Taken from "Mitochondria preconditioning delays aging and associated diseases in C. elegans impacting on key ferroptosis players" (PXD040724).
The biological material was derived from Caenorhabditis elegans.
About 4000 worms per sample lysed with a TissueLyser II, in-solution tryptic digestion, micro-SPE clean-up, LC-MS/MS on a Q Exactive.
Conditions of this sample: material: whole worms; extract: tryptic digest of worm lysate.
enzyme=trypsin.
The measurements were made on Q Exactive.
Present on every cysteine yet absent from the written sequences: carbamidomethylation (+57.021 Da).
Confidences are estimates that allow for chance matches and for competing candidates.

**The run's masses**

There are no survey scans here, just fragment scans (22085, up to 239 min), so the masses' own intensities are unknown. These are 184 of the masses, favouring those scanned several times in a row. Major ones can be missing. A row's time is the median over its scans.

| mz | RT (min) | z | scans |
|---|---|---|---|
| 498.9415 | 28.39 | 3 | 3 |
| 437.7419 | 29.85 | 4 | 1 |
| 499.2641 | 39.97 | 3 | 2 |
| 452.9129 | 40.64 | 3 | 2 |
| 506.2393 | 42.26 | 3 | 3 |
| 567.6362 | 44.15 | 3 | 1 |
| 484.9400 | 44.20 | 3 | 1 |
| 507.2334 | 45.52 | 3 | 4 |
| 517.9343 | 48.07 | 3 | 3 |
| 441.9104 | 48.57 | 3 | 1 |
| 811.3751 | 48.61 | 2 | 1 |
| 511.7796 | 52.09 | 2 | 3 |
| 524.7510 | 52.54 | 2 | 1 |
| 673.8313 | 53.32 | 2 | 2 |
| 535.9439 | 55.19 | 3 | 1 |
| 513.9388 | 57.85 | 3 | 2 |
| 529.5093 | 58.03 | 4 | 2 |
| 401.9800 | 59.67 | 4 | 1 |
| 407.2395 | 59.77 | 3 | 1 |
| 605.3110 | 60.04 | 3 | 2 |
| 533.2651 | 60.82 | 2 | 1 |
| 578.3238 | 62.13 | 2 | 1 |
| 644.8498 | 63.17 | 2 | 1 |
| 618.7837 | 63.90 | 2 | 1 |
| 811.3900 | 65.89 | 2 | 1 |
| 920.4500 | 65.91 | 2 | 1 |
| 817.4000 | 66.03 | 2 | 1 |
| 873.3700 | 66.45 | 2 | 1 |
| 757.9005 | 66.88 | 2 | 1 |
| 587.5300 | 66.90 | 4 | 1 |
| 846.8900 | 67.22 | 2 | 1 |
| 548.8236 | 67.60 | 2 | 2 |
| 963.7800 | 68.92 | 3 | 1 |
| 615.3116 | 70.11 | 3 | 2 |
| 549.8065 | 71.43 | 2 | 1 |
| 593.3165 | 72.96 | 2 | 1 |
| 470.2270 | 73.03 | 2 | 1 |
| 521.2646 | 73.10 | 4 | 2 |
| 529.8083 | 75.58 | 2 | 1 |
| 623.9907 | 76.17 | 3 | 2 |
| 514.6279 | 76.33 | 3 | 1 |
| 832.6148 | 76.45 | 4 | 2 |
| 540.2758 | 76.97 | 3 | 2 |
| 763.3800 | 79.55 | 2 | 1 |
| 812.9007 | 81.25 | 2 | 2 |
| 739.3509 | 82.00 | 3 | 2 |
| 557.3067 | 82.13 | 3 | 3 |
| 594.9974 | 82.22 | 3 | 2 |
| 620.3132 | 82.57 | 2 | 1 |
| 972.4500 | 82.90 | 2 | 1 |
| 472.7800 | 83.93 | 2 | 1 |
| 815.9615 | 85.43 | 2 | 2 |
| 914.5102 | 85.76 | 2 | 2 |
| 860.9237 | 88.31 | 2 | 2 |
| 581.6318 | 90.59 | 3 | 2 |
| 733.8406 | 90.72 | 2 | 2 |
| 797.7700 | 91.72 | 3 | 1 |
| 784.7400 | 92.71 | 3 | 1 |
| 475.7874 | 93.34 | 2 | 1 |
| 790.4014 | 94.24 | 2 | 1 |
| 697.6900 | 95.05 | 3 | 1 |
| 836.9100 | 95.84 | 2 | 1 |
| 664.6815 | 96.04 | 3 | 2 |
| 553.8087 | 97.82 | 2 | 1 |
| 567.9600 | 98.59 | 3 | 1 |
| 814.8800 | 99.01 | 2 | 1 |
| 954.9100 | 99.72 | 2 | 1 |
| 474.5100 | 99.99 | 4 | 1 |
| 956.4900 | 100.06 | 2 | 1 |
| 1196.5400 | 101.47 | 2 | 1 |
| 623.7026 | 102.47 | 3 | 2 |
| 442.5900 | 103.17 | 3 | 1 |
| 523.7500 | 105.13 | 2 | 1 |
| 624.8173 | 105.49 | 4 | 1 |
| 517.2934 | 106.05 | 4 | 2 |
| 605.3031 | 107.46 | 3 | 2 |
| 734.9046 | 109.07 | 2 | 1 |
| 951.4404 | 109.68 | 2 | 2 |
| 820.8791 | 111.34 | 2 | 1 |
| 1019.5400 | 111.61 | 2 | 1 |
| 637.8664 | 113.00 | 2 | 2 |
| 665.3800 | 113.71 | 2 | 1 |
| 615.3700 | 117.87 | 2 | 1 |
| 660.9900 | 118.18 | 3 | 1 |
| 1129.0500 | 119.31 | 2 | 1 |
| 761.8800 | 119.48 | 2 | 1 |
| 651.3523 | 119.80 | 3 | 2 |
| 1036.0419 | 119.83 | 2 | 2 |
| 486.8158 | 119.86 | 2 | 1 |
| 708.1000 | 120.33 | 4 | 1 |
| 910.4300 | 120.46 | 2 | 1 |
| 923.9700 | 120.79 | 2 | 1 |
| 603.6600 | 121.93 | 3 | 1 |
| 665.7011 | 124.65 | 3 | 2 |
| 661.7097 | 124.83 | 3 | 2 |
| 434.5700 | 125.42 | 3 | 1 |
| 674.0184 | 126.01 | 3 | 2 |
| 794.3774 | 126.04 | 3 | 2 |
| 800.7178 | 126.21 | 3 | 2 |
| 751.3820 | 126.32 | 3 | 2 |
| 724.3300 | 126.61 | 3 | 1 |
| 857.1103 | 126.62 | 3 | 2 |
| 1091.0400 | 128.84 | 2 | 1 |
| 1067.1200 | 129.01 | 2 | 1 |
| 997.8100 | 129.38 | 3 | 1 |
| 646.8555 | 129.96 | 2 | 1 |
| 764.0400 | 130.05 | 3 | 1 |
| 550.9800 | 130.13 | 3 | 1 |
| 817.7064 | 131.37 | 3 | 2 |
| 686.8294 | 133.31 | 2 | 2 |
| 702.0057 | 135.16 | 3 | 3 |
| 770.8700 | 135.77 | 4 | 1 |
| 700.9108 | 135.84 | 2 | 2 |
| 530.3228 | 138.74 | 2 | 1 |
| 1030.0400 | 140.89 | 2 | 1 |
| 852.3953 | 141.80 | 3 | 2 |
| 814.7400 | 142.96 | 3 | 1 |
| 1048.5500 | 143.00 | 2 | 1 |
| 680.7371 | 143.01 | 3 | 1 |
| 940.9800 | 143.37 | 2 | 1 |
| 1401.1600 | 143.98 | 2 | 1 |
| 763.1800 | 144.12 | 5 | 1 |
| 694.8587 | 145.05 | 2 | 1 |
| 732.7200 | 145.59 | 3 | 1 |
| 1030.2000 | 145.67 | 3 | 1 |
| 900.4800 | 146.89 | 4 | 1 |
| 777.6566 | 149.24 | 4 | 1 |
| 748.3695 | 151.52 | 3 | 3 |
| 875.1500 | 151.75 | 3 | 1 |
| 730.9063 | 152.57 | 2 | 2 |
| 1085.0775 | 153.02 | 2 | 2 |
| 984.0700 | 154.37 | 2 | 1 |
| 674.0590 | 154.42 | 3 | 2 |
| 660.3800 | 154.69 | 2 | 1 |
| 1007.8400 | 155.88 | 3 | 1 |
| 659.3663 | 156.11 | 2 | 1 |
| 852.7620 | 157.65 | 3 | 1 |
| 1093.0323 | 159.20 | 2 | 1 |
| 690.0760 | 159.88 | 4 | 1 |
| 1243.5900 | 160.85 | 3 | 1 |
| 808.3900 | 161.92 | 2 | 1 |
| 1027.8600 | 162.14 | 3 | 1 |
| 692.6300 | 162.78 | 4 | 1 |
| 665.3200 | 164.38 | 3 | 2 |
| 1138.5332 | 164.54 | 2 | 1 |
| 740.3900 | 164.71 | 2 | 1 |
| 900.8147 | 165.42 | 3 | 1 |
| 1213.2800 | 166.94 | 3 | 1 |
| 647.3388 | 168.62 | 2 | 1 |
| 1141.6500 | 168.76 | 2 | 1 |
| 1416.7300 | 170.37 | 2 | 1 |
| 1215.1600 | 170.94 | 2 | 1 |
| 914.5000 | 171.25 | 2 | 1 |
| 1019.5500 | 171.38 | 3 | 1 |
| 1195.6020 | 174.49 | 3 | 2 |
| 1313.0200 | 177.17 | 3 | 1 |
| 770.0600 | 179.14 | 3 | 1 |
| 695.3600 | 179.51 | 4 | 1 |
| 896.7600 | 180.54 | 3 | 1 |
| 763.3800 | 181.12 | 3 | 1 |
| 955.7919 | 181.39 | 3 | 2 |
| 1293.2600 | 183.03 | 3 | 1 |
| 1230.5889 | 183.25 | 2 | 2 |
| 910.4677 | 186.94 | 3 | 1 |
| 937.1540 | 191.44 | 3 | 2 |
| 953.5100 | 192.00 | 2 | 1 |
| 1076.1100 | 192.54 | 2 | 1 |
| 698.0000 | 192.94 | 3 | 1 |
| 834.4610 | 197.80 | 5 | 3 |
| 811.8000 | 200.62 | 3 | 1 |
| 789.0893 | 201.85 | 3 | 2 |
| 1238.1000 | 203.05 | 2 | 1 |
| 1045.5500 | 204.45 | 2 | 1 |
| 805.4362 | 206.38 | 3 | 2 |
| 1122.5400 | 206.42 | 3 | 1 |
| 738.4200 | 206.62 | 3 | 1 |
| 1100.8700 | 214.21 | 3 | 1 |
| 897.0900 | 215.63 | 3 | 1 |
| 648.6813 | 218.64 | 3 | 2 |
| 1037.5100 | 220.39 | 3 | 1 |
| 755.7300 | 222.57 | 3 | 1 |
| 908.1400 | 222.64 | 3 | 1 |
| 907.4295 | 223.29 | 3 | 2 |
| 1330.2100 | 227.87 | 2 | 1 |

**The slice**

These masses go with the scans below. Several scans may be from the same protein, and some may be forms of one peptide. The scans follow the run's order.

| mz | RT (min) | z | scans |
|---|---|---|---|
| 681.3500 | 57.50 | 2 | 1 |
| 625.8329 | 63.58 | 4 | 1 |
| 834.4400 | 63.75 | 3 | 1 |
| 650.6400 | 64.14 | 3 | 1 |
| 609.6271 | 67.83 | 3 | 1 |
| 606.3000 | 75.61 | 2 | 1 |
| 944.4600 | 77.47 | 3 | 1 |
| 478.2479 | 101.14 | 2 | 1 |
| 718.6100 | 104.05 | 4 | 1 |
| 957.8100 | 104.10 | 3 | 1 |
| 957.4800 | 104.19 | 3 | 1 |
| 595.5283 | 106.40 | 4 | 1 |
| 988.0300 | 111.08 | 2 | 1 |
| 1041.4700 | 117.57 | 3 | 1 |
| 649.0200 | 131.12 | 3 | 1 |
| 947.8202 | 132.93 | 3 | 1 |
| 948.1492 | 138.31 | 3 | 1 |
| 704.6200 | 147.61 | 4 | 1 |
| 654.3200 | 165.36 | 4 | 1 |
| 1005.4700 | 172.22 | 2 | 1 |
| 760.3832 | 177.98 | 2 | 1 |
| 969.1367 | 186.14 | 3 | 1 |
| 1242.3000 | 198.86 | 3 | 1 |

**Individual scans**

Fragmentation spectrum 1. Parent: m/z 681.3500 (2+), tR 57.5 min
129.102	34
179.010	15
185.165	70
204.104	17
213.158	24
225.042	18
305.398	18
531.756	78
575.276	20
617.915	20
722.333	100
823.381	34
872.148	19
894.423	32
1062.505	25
Peak labels: [(722.33, "y6"), (823.38, "y7 +T"), (894.42, "y8 +A"), (1062.51, "y10 +PA"), (531.76, "y10^2+"), (575.28, "y11^2+ +S"), (213.16, "b2 +LV"), (129.10, "y1-H2O"), (185.17, "a2")]
Candidate: LVSPAATPYDAEK
Assignment confidence: very likely

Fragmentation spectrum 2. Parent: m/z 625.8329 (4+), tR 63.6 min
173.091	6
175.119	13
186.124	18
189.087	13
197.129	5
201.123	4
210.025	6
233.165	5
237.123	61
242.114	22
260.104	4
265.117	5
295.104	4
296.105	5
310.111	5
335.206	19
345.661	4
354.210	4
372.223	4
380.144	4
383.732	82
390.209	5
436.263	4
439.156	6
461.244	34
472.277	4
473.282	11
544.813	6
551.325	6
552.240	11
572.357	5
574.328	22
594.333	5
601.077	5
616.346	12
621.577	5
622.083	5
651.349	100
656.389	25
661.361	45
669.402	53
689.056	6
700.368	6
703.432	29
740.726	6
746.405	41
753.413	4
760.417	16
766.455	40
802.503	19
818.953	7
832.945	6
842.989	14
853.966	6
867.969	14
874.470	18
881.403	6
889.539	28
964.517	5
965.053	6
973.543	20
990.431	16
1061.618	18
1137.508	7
Peak labels: [(175.12, "y1 +R"), (390.21, "y3 +NT"), (461.24, "y4 +A"), (574.33, "y5 +I"), (661.36, "y6 +S"), (874.47, "y8 +NV"), (973.54, "y9 +V"), (551.33, "y10^2+ +K"), (656.39, "y12^2+ +PL"), (842.99, "y16^2+"), (265.12, "b2 +TY"), (380.14, "b3 +D"), (237.12, "a2"), (621.58, "parent-NH3^4+"), (310.11, "DGH internal"), (439.16, "DGHE internal")]
Candidate: TYDGHEISTGKPLKVNVSIANTR
Assignment confidence: near certain

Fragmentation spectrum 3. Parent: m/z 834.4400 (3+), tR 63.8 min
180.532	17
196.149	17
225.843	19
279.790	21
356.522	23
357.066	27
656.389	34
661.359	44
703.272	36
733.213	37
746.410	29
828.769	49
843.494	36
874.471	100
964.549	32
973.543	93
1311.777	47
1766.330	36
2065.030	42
Peak labels: [(661.36, "y6"), (874.47, "y8 +NV"), (973.54, "y9 +V"), (1311.78, "y12 +PLK"), (656.39, "y12^2+"), (703.27, "b6")]
Candidate: TYDGHEISTGKPLKVNVSIANTR picked at isotope +1
Assignment confidence: toss-up

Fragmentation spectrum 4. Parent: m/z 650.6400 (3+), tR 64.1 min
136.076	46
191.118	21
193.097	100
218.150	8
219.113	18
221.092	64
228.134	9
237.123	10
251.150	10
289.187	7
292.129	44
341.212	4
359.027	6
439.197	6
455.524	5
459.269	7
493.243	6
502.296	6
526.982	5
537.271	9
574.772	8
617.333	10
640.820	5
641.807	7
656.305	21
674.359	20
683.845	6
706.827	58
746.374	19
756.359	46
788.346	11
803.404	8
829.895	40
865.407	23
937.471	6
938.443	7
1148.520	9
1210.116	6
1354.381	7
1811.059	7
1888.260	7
Peak labels: [(218.15, "y2 +AK"), (289.19, "y3 +A"), (502.30, "y6 +AAA"), (617.33, "y7 +D"), (746.37, "y8 +E"), (574.77, "y11^2+ +CNK"), (656.31, "y12^2+ +Y"), (706.83, "y13^2+ +T"), (756.36, "y14^2+ +V"), (829.90, "y15^2+ +F"), (865.41, "y16^2+ +A"), (221.09, "b2 +GY"), (292.13, "b3 +A"), (439.20, "b4 +F"), (938.44, "y17-NH3^2+"), (193.10, "a2"), (191.12, "AF-CO internal"), (219.11, "AF internal"), (136.08, "imm(Y)")]
Candidate: GYAFVTYCNKEDAAAAAK
Assignment confidence: near certain

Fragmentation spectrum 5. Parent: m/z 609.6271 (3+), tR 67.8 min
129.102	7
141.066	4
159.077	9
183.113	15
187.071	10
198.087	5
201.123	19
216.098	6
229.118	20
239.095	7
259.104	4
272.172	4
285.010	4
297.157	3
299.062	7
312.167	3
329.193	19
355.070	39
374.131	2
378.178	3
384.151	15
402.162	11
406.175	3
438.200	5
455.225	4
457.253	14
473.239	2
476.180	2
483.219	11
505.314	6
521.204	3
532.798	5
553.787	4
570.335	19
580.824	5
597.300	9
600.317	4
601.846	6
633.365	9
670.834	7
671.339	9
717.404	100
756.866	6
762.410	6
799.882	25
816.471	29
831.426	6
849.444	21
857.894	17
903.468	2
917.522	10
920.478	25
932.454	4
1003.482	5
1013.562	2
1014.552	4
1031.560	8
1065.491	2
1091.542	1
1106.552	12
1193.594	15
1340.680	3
Peak labels: [(505.31, "y4"), (633.37, "y5 +Q"), (762.41, "y6 +E"), (849.44, "y7 +S"), (920.48, "y8 +A"), (1106.55, "y9 +W"), (553.79, "y9^2+"), (1193.59, "y10 +S"), (597.30, "y10^2+"), (670.83, "y11^2+ +F"), (799.88, "y14^2+ +SGN"), (229.12, "b2 +LD"), (129.10, "y1-H2O"), (831.43, "y7-H2O"), (201.12, "a2"), (259.10, "SGN internal"), (374.13, "DSGN internal"), (406.18, "SGNF internal"), (671.34, "y11^2+ isotope")]
Candidate: LDSGNFSWASEQTTRK
Assignment confidence: near certain
Probable co-eluting peptide: GENTVFLQGPR/2 at m/z 609.32, with b2 187.07, y2 272.17, y3 329.19, b4 402.16, y4 457.25, y5 570.34, y6 717.40, y7 816.47, y8 917.52, y9 1031.56

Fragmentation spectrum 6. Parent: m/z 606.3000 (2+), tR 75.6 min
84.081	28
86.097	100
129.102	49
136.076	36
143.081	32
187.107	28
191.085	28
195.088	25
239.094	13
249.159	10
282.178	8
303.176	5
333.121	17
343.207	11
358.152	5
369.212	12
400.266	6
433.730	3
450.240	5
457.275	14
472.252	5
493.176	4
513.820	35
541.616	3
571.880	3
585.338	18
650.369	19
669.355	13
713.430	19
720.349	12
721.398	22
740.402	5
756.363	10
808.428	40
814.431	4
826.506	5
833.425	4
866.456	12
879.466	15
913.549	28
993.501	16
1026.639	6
Peak labels: [(303.18, "y3 +GAR"), (450.24, "y4 +F"), (721.40, "y7 +ASL"), (808.43, "y8 +S"), (879.47, "y9 +A"), (993.50, "y10 +N"), (333.12, "b3 +SMN"), (191.09, "a2"), (86.10, "imm(L/I)")]
Candidate: SMNASASLFGAR
Assignment confidence: very likely
Probable co-eluting peptide: SVISLKLEAPR/2 at m/z 606.87, with b2 187.11, y3 343.21, y4 472.25, y5 585.34, y6 713.43, y7 826.51, y8 913.55

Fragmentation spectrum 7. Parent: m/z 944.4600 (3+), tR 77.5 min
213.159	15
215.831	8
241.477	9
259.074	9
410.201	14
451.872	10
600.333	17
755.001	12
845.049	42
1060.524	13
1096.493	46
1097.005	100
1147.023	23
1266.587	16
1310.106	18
Compared with scan 1, the neutral mass is about 1469.67 Da heavier. Shared peaks include scan 1's b2. Shifted by that mass, divided by the ion's charge: that scan's y10^2+ to 1266.59 (y25^2+ here), y11^2+ to 1310.11 (y26^2+ here).
Peak labels: [(600.33, "y6"), (1096.49, "y21^2+"), (1147.02, "y22^2+ +T"), (1266.59, "y25^2+ +PAA"), (1310.11, "y26^2+ +S"), (213.16, "b2 +LV")]
Candidate: LVSPAATPYDAEKAGTEAENSEPVEGAK
Assignment confidence: toss-up

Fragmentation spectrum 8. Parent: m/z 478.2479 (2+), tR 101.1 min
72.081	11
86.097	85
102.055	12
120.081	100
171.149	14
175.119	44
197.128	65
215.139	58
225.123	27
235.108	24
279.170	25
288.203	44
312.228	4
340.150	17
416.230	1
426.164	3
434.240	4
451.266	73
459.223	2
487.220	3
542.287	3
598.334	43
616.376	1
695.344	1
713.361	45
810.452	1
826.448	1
Peak labels: [(175.12, "y1 +R"), (288.20, "y2 +L"), (451.27, "y3 +Y"), (598.33, "y4 +F"), (713.36, "y5 +D"), (826.45, "y6 +L"), (434.24, "y3-NH3"), (695.34, "y5-H2O"), (225.12, "b2-H2O"), (340.15, "b3-H2O"), (487.22, "b4-H2O"), (102.06, "a1"), (215.14, "a2"), (426.16, "DFY internal"), (86.10, "imm(L/I)"), (120.08, "imm(F)")]
Candidate: ELDFYLR
Assignment confidence: near certain

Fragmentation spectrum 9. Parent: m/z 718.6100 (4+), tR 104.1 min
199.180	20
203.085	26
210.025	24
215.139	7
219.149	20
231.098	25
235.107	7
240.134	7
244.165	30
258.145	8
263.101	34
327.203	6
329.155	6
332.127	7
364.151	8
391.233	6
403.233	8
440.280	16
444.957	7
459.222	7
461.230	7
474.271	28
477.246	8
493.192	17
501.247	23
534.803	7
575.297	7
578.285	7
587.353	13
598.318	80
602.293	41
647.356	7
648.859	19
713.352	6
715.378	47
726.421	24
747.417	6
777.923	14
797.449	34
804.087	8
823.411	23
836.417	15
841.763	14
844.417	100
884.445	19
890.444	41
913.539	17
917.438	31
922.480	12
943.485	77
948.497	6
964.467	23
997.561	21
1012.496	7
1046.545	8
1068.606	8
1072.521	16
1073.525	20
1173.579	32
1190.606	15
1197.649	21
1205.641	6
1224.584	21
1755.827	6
Peak labels: [(598.32, "y5"), (726.42, "y6 +K"), (797.45, "y7 +A"), (997.56, "y9 +SL"), (1068.61, "y10 +A"), (534.80, "y10^2+"), (1197.65, "y11 +E"), (648.86, "y12^2+ +V"), (890.44, "y24^3+"), (203.09, "b2 +AM"), (332.13, "b3 +E"), (1073.53, "b20^2+"), (823.41, "b23^3+ +KPP"), (258.15, "y2-H2O")]
Candidate: AMEEWN(+0.98)GKELEGTVVEASLAKPPQEK
Assignment confidence: toss-up
Alternatives: AMEEWNGKELEGTVVEASLAKPPQEK picked at isotope +1 (toss-up)
A deamidated peptide is hard to tell from a heavier isotope of the unmodified one.

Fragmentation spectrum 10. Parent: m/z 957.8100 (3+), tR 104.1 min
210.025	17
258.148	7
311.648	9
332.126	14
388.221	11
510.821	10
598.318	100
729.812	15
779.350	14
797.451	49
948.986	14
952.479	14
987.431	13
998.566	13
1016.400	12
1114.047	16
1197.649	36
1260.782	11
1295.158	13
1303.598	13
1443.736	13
Peak labels: [(598.32, "y5"), (797.45, "y7 +AK"), (1197.65, "y11"), (332.13, "b3 +AME"), (258.15, "y2-H2O"), (729.81, "b13-H2O^2+"), (779.35, "b14-H2O^2+")]
Candidate: AMEEWN(+0.98)GKELEGTVVEASLAKPPQEK
Assignment confidence: toss-up
Alternatives: AMEEWNGKELEGTVVEASLAKPPQEK picked at isotope +1 (long shot)
A deamidated peptide is hard to tell from a heavier isotope of the unmodified one.

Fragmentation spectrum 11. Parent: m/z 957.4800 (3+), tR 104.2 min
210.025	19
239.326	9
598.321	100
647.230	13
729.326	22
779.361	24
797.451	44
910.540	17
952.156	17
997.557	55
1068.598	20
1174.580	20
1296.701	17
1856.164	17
Peak labels: [(598.32, "y5"), (797.45, "y7 +AK"), (910.54, "y8 +L"), (997.56, "y9 +S"), (1068.60, "y10 +A"), (1296.70, "y12 +VE"), (729.33, "b13-H2O^2+"), (779.36, "b14-NH3^2+")]
Candidate: AMEEWNGKELEGTVVEASLAKPPQEK
Assignment confidence: toss-up

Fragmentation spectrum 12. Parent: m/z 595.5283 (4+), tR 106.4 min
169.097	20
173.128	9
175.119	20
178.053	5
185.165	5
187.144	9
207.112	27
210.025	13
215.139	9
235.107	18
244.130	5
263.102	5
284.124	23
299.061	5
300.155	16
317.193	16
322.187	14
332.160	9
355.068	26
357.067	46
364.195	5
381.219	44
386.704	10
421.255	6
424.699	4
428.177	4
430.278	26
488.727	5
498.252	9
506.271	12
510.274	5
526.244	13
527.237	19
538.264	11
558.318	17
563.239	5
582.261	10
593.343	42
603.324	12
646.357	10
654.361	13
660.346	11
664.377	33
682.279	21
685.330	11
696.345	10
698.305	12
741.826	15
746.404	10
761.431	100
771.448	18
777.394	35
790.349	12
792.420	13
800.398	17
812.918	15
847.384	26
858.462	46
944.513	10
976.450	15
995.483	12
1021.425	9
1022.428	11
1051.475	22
Peak labels: [(175.12, "y1 +R"), (322.19, "y2 +F"), (421.26, "y3 +V"), (558.32, "y4 +H"), (847.38, "y6 +CE"), (332.16, "y7^3+ +F"), (1051.48, "y8 +G"), (526.24, "y8^2+"), (698.31, "y12^2+"), (741.83, "y13^2+ +S"), (790.35, "y14^2+ +P"), (527.24, "y14^3+"), (800.40, "b6"), (976.45, "y7-H2O"), (488.73, "y7-H2O^2+"), (538.26, "KDFF internal")]
Candidate: VYKDFFPSGSAEGFCEHVFR
Assignment confidence: near certain
Probable co-eluting peptide: LGEMPADSGYPAYLAAR/3 at m/z 594.62, with b3 300.16, y3 317.19, y4 430.28, y5 593.34, y6 664.38, y7 761.43, b10 1021.43

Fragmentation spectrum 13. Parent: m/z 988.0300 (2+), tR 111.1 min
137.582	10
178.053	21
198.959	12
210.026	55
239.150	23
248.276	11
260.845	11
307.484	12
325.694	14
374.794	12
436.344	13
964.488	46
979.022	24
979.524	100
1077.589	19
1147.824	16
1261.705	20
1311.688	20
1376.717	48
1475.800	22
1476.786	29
Peak labels: [(964.49, "y8"), (1077.59, "y9 +L"), (1261.71, "y11 +AL"), (1376.72, "y12 +D"), (1475.80, "y13 +V"), (239.15, "b2-H2O"), (979.02, "parent-H2O^2+"), (979.52, "parent-NH3^2+")]
Candidate: QKTAAVDALLIEQFNTGR
Assignment confidence: very likely

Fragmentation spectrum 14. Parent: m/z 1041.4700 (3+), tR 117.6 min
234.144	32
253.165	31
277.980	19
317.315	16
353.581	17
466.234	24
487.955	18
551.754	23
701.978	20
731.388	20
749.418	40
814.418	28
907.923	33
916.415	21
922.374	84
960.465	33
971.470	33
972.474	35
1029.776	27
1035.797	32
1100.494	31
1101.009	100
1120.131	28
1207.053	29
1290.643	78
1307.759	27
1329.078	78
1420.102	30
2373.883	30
Peak labels: [(234.14, "y2 +SK"), (466.23, "y4 +TM"), (922.37, "y8"), (814.42, "b7"), (1290.64, "b11"), (971.47, "b16^2+"), (1100.49, "b18^2+ +EE"), (253.17, "b2-NH3")]
Candidate: IRPFNADVYVDWAEHQEEPDEDTMSK picked at isotope +1
Assignment confidence: toss-up

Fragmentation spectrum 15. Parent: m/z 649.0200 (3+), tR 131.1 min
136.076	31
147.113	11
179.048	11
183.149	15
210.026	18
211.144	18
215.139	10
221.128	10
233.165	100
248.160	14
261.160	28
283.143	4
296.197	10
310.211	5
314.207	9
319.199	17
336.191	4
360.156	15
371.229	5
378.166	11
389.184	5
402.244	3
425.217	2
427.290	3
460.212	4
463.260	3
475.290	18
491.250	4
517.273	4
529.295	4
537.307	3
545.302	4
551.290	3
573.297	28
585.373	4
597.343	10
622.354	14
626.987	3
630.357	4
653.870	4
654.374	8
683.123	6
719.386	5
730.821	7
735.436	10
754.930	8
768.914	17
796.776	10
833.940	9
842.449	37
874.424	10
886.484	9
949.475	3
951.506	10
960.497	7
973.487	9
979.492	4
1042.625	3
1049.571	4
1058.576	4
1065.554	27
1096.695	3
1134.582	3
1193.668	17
Peak labels: [(147.11, "y1 +K"), (248.16, "y2 +T"), (319.20, "y3 +A"), (475.29, "y5 +GV"), (622.35, "y6 +F"), (735.44, "y7 +L"), (951.51, "y9 +SE"), (1065.55, "y10 +N"), (653.87, "y12^2+ +IK"), (768.91, "y14^2+ +TE"), (842.45, "y15^2+ +F"), (261.16, "b2 +FI"), (833.94, "y15-NH3^2+"), (233.17, "a2"), (360.16, "FTE-H2O internal"), (371.23, "EIK internal"), (378.17, "FTE internal"), (491.25, "IFTE internal"), (654.37, "y12^2+ isotope")]
Candidate: FIFTEIKNSELFGVATK picked at isotope +1
Assignment confidence: near certain

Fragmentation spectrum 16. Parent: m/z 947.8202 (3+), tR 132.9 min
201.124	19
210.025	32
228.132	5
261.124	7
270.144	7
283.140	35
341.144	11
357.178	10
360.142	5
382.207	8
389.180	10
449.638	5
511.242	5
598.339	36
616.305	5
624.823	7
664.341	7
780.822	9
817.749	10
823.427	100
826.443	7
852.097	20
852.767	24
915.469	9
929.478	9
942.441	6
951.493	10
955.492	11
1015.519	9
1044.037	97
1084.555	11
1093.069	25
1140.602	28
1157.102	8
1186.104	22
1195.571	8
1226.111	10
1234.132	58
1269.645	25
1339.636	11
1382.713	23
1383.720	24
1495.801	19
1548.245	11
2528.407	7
Peak labels: [(598.34, "y4"), (357.18, "y5^2+ +D"), (826.44, "y6 +L"), (955.49, "y7 +E"), (1140.60, "y9 +GK"), (1269.65, "y10 +E"), (1382.71, "y11 +L"), (1495.80, "y12 +I"), (915.47, "y15^2+ +NGY"), (1093.07, "y19^2+"), (1157.10, "y20^2+ +Q"), (1234.13, "y22^2+ +PG"), (852.10, "y23^3+ +S"), (201.12, "b2 +IS"), (1084.56, "y19-NH3^2+"), (270.14, "b3-H2O"), (511.24, "b6-H2O"), (283.14, "PGQ internal"), (382.21, "PGQV internal"), (1383.72, "y11 isotope")]
Candidate: ISSSPGQVGQANGYILEGKELDFYLR
Assignment confidence: near certain

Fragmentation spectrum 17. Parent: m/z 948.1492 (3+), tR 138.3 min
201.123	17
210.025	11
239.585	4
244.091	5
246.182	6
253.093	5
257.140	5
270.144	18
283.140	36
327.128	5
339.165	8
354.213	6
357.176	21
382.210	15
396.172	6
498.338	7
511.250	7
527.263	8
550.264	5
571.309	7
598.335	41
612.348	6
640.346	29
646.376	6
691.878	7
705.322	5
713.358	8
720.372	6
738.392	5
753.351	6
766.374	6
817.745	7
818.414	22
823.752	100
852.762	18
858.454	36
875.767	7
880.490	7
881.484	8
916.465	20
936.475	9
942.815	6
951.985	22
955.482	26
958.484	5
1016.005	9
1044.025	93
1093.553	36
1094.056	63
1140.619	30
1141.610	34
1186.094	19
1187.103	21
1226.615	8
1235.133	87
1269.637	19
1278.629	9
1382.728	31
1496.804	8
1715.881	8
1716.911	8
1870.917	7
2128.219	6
Compared with scan 16, the neutral mass is about 0.99 Da heavier. Recurring here: scan 16's b2, y4, y7, y9, y10 and y11. Shifted by that mass, divided by the ion's charge: that scan's y19^2+ to 1093.55.
Peak labels: [(598.34, "y4"), (713.36, "y5 +D"), (955.48, "y7 +EL"), (1140.62, "y9 +GK"), (1269.64, "y10 +E"), (1382.73, "y11 +L"), (691.88, "y11^2+"), (1715.88, "y14 +GYI"), (858.45, "y14^2+"), (1044.03, "y18^2+"), (1093.55, "y19^2+ +V"), (1186.09, "y21^2+ +GQ"), (201.12, "b2 +IS"), (270.14, "b3-H2O"), (357.18, "b4-H2O"), (511.25, "b6-H2O"), (1870.92, "b19-NH3"), (244.09, "AN(+0.98)G internal"), (283.14, "PGQ internal"), (382.21, "PGQV internal"), (1094.06, "y19^2+ isotope")]
Candidate: ISSSPGQVGQAN(+0.98)GYILEGKELDFYLR
Assignment confidence: very likely

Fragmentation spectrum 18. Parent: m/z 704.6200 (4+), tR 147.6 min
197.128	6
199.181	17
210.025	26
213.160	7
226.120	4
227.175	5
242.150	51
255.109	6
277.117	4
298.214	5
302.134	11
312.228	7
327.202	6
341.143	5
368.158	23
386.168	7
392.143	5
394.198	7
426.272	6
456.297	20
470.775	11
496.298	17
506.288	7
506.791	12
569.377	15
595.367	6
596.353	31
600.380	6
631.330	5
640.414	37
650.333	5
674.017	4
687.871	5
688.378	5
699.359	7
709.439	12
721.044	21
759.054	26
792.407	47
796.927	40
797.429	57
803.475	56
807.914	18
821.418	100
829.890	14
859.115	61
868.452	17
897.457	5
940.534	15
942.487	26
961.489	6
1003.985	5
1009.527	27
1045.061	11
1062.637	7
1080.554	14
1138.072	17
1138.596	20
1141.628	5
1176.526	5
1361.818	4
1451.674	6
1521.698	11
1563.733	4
Peak labels: [(456.30, "y4"), (569.38, "y5 +L"), (640.41, "y6 +A"), (803.48, "y7 +Y"), (940.53, "y8 +H"), (470.78, "y8^2+"), (506.29, "y9^2+ +A"), (1009.53, "y16^2+"), (1045.06, "y17^2+ +A"), (1080.55, "y18^2+ +A"), (1138.07, "y19^2+ +D"), (759.05, "y19^3+"), (242.15, "b3 +GAI"), (298.21, "AII internal"), (302.13, "SVD internal")]
Candidate: GAIISVDAAPFRQWYEAHYALPLAR
Assignment confidence: very likely

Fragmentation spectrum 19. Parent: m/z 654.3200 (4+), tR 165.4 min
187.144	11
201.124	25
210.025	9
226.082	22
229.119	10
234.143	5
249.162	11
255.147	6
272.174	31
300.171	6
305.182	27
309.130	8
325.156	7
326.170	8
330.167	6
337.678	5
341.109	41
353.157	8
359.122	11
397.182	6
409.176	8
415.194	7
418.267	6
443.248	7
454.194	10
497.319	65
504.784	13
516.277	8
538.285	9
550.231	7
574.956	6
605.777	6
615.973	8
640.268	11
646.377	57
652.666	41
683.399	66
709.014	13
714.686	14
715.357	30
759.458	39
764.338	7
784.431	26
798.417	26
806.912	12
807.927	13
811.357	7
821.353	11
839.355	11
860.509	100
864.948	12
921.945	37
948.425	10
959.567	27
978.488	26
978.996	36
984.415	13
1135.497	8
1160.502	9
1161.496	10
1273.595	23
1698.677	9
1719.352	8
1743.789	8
Peak labels: [(272.17, "y2 +PR"), (497.32, "y4 +PK"), (249.16, "y4^2+"), (683.40, "y5 +W"), (798.42, "y6 +D"), (504.78, "y8^2+ +PL"), (806.91, "y12^2+"), (538.29, "y12^3+"), (921.95, "y14^2+ +DD"), (978.49, "y15^2+ +L"), (652.67, "y15^3+"), (714.69, "y16^3+ +W"), (359.12, "b3 +END"), (255.15, "y2-NH3"), (226.08, "b2-H2O"), (341.11, "b3-H2O"), (454.19, "b4-H2O"), (640.27, "b5-H2O"), (326.17, "PLD internal"), (415.19, "DLW internal"), (979.00, "y15^2+ isotope")]
Candidate: ENDLWLDDFRDWPLDWPKPR picked at isotope +1
Assignment confidence: very likely

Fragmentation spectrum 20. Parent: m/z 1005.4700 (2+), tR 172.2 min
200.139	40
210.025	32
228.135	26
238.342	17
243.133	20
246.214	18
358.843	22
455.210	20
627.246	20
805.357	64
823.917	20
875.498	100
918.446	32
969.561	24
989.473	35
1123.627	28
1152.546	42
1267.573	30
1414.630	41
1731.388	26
Peak labels: [(805.36, "y8"), (918.45, "y9 +L"), (989.47, "y10 +A"), (1152.55, "y11 +Y"), (1267.57, "y12 +D"), (1414.63, "y13 +F"), (228.14, "b2 +NL"), (200.14, "a2")]
Candidate: NLFGYFDYALDCGAGIGR picked at isotope +1
Assignment confidence: very likely

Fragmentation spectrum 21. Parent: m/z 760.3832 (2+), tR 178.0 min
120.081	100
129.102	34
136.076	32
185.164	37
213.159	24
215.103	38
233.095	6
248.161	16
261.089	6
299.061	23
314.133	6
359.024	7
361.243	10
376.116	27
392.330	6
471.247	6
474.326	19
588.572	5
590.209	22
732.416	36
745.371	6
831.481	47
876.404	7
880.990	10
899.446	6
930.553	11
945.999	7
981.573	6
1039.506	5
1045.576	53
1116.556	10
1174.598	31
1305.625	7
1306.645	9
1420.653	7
Peak labels: [(248.16, "y2 +TK"), (361.24, "y3 +I"), (474.33, "y4 +L"), (732.42, "y6 +EE"), (831.48, "y7 +V"), (930.55, "y8 +V"), (1045.58, "y9 +D"), (1174.60, "y10 +E"), (215.10, "b2 +VD"), (590.21, "b5 +MED"), (129.10, "y1-H2O"), (233.10, "ME-CO internal"), (261.09, "ME internal"), (376.12, "DME internal"), (471.25, "VEEL internal")]
Candidate: VDMEDVVEELITK
Assignment confidence: near certain

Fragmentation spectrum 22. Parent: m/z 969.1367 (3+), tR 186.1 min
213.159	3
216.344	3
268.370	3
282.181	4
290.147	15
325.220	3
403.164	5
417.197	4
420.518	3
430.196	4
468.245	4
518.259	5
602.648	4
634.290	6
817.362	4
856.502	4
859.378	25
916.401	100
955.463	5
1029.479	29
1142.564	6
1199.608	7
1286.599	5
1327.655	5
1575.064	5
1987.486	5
Peak labels: [(290.15, "y2 +DR"), (518.26, "y4 +LD"), (859.38, "y7 +PED"), (430.20, "y7^2+"), (916.40, "y8 +G"), (1029.48, "y9 +L"), (1142.56, "y10 +L"), (1199.61, "y11 +G"), (1286.60, "y12 +S"), (1327.66, "b12"), (282.18, "PAL internal"), (403.16, "CEI internal"), (468.25, "PALAD internal")]
Candidate: MKPALADVVCEIYESGLLGPEDLDDR
Assignment confidence: very likely

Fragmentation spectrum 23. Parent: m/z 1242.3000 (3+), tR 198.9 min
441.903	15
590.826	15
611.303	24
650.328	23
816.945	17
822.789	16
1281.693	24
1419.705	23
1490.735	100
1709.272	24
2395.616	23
Peak labels: [(611.30, "y5"), (1281.69, "y11"), (1419.71, "b13"), (1490.74, "b14 +A")]
Candidate: RAETLGFSDEVTLAPPMAVAVASEITQNTLSTEFK picked at isotope +1
Assignment confidence: toss-up
Alternatives: RAETLGFSDEVTLAPPMAVAVASEITQN(+0.98)TLSTEFK (long shot)
A deamidated peptide is hard to tell from a heavier isotope of the unmodified one.

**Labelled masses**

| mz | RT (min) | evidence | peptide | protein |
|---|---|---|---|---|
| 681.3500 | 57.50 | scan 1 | LVSPAATPYDAEK | Protein F37C4.5 (O76449) |
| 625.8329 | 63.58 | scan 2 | TYDGHEISTGKPLKVNVSIANTR | hrpr-1 |
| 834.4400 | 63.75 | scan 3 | TYDGHEISTGKPLKVNVSIANTR picked at isotope +1 (uncertain) | hrpr-1, if the peptide is right |
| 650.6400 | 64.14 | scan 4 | GYAFVTYCNKEDAAAAAK | hrpr-1 |
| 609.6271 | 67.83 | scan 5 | LDSGNFSWASEQTTRK | rps-8 |
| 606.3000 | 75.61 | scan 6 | SMNASASLFGAR | Protein F37C4.5 (O76449) |
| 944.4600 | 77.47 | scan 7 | LVSPAATPYDAEKAGTEAENSEPVEGAK (uncertain) | Protein F37C4.5 (O76449), if the peptide is right |
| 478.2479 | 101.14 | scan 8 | ELDFYLR | rps-8 |
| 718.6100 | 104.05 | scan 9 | AMEEWN(+0.98)GKELEGTVVEASLAKPPQEK (uncertain) | hrpr-1 |
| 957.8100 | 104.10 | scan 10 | AMEEWN(+0.98)GKELEGTVVEASLAKPPQEK (only a guess) | hrpr-1, if the peptide is right |
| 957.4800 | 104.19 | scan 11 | AMEEWNGKELEGTVVEASLAKPPQEK (uncertain) | hrpr-1, if the peptide is right |
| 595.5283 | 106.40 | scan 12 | VYKDFFPSGSAEGFCEHVFR | ncs-2 |
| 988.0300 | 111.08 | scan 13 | QKTAAVDALLIEQFNTGR | rps-8 |
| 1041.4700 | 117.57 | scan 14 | IRPFNADVYVDWAEHQEEPDEDTMSK picked at isotope +1 (uncertain) | hrpr-1, if the peptide is right |
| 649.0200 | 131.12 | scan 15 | FIFTEIKNSELFGVATK picked at isotope +1 | hrpr-1 |
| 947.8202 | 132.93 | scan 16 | ISSSPGQVGQANGYILEGKELDFYLR | rps-8 |
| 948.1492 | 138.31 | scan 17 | ISSSPGQVGQAN(+0.98)GYILEGKELDFYLR | rps-8 |
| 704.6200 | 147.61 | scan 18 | GAIISVDAAPFRQWYEAHYALPLAR | rps-8 |
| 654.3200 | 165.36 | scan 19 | ENDLWLDDFRDWPLDWPKPR picked at isotope +1 | - |
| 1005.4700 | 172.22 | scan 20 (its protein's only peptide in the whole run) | NLFGYFDYALDCGAGIGR picked at isotope +1 | homt-1 (rests on one peptide) |
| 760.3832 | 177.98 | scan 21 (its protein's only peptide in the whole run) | VDMEDVVEELITK | homt-1 (rests on one peptide) |
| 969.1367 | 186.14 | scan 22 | MKPALADVVCEIYESGLLGPEDLDDR | hrpr-1 |
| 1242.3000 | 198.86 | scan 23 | RAETLGFSDEVTLAPPMAVAVASEITQNTLSTEFK picked at isotope +1 (only a guess) | Protein F37C4.5 (O76449), if the peptide is right |

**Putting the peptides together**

- Scans 1 and 6: 2 peptides of Protein F37C4.5 (CELE_ZK1055.7, O76449). These scans cover residues 300-311 and 502-514 of its 570 residues. Scans 7 and 23 may belong here too.
- Scans 2, 4, 9, 15 and 22: 5 peptides of RRM domain-containing protein (hrpr-1, Q9NLD1). These scans cover residues 68-93, 108-124, 242-282 and 426-451 of its 611 residues. Scans 3, 10, 11 and 14 may belong here too.
- Scans 5, 8, 13, 16, 17 and 18: 5 peptides of Small ribosomal subunit protein eS8 (rps-8, P48156). These scans cover residues 60-75, 99-123, 153-170 and 175-200 of its 208 residues.
- Scans 20 and 21: 2 peptides of Alpha N-terminal protein methyltransferase 1 (homt-1, Q9N4D9). These scans cover residues 59-76 and 89-101 of its 234 residues.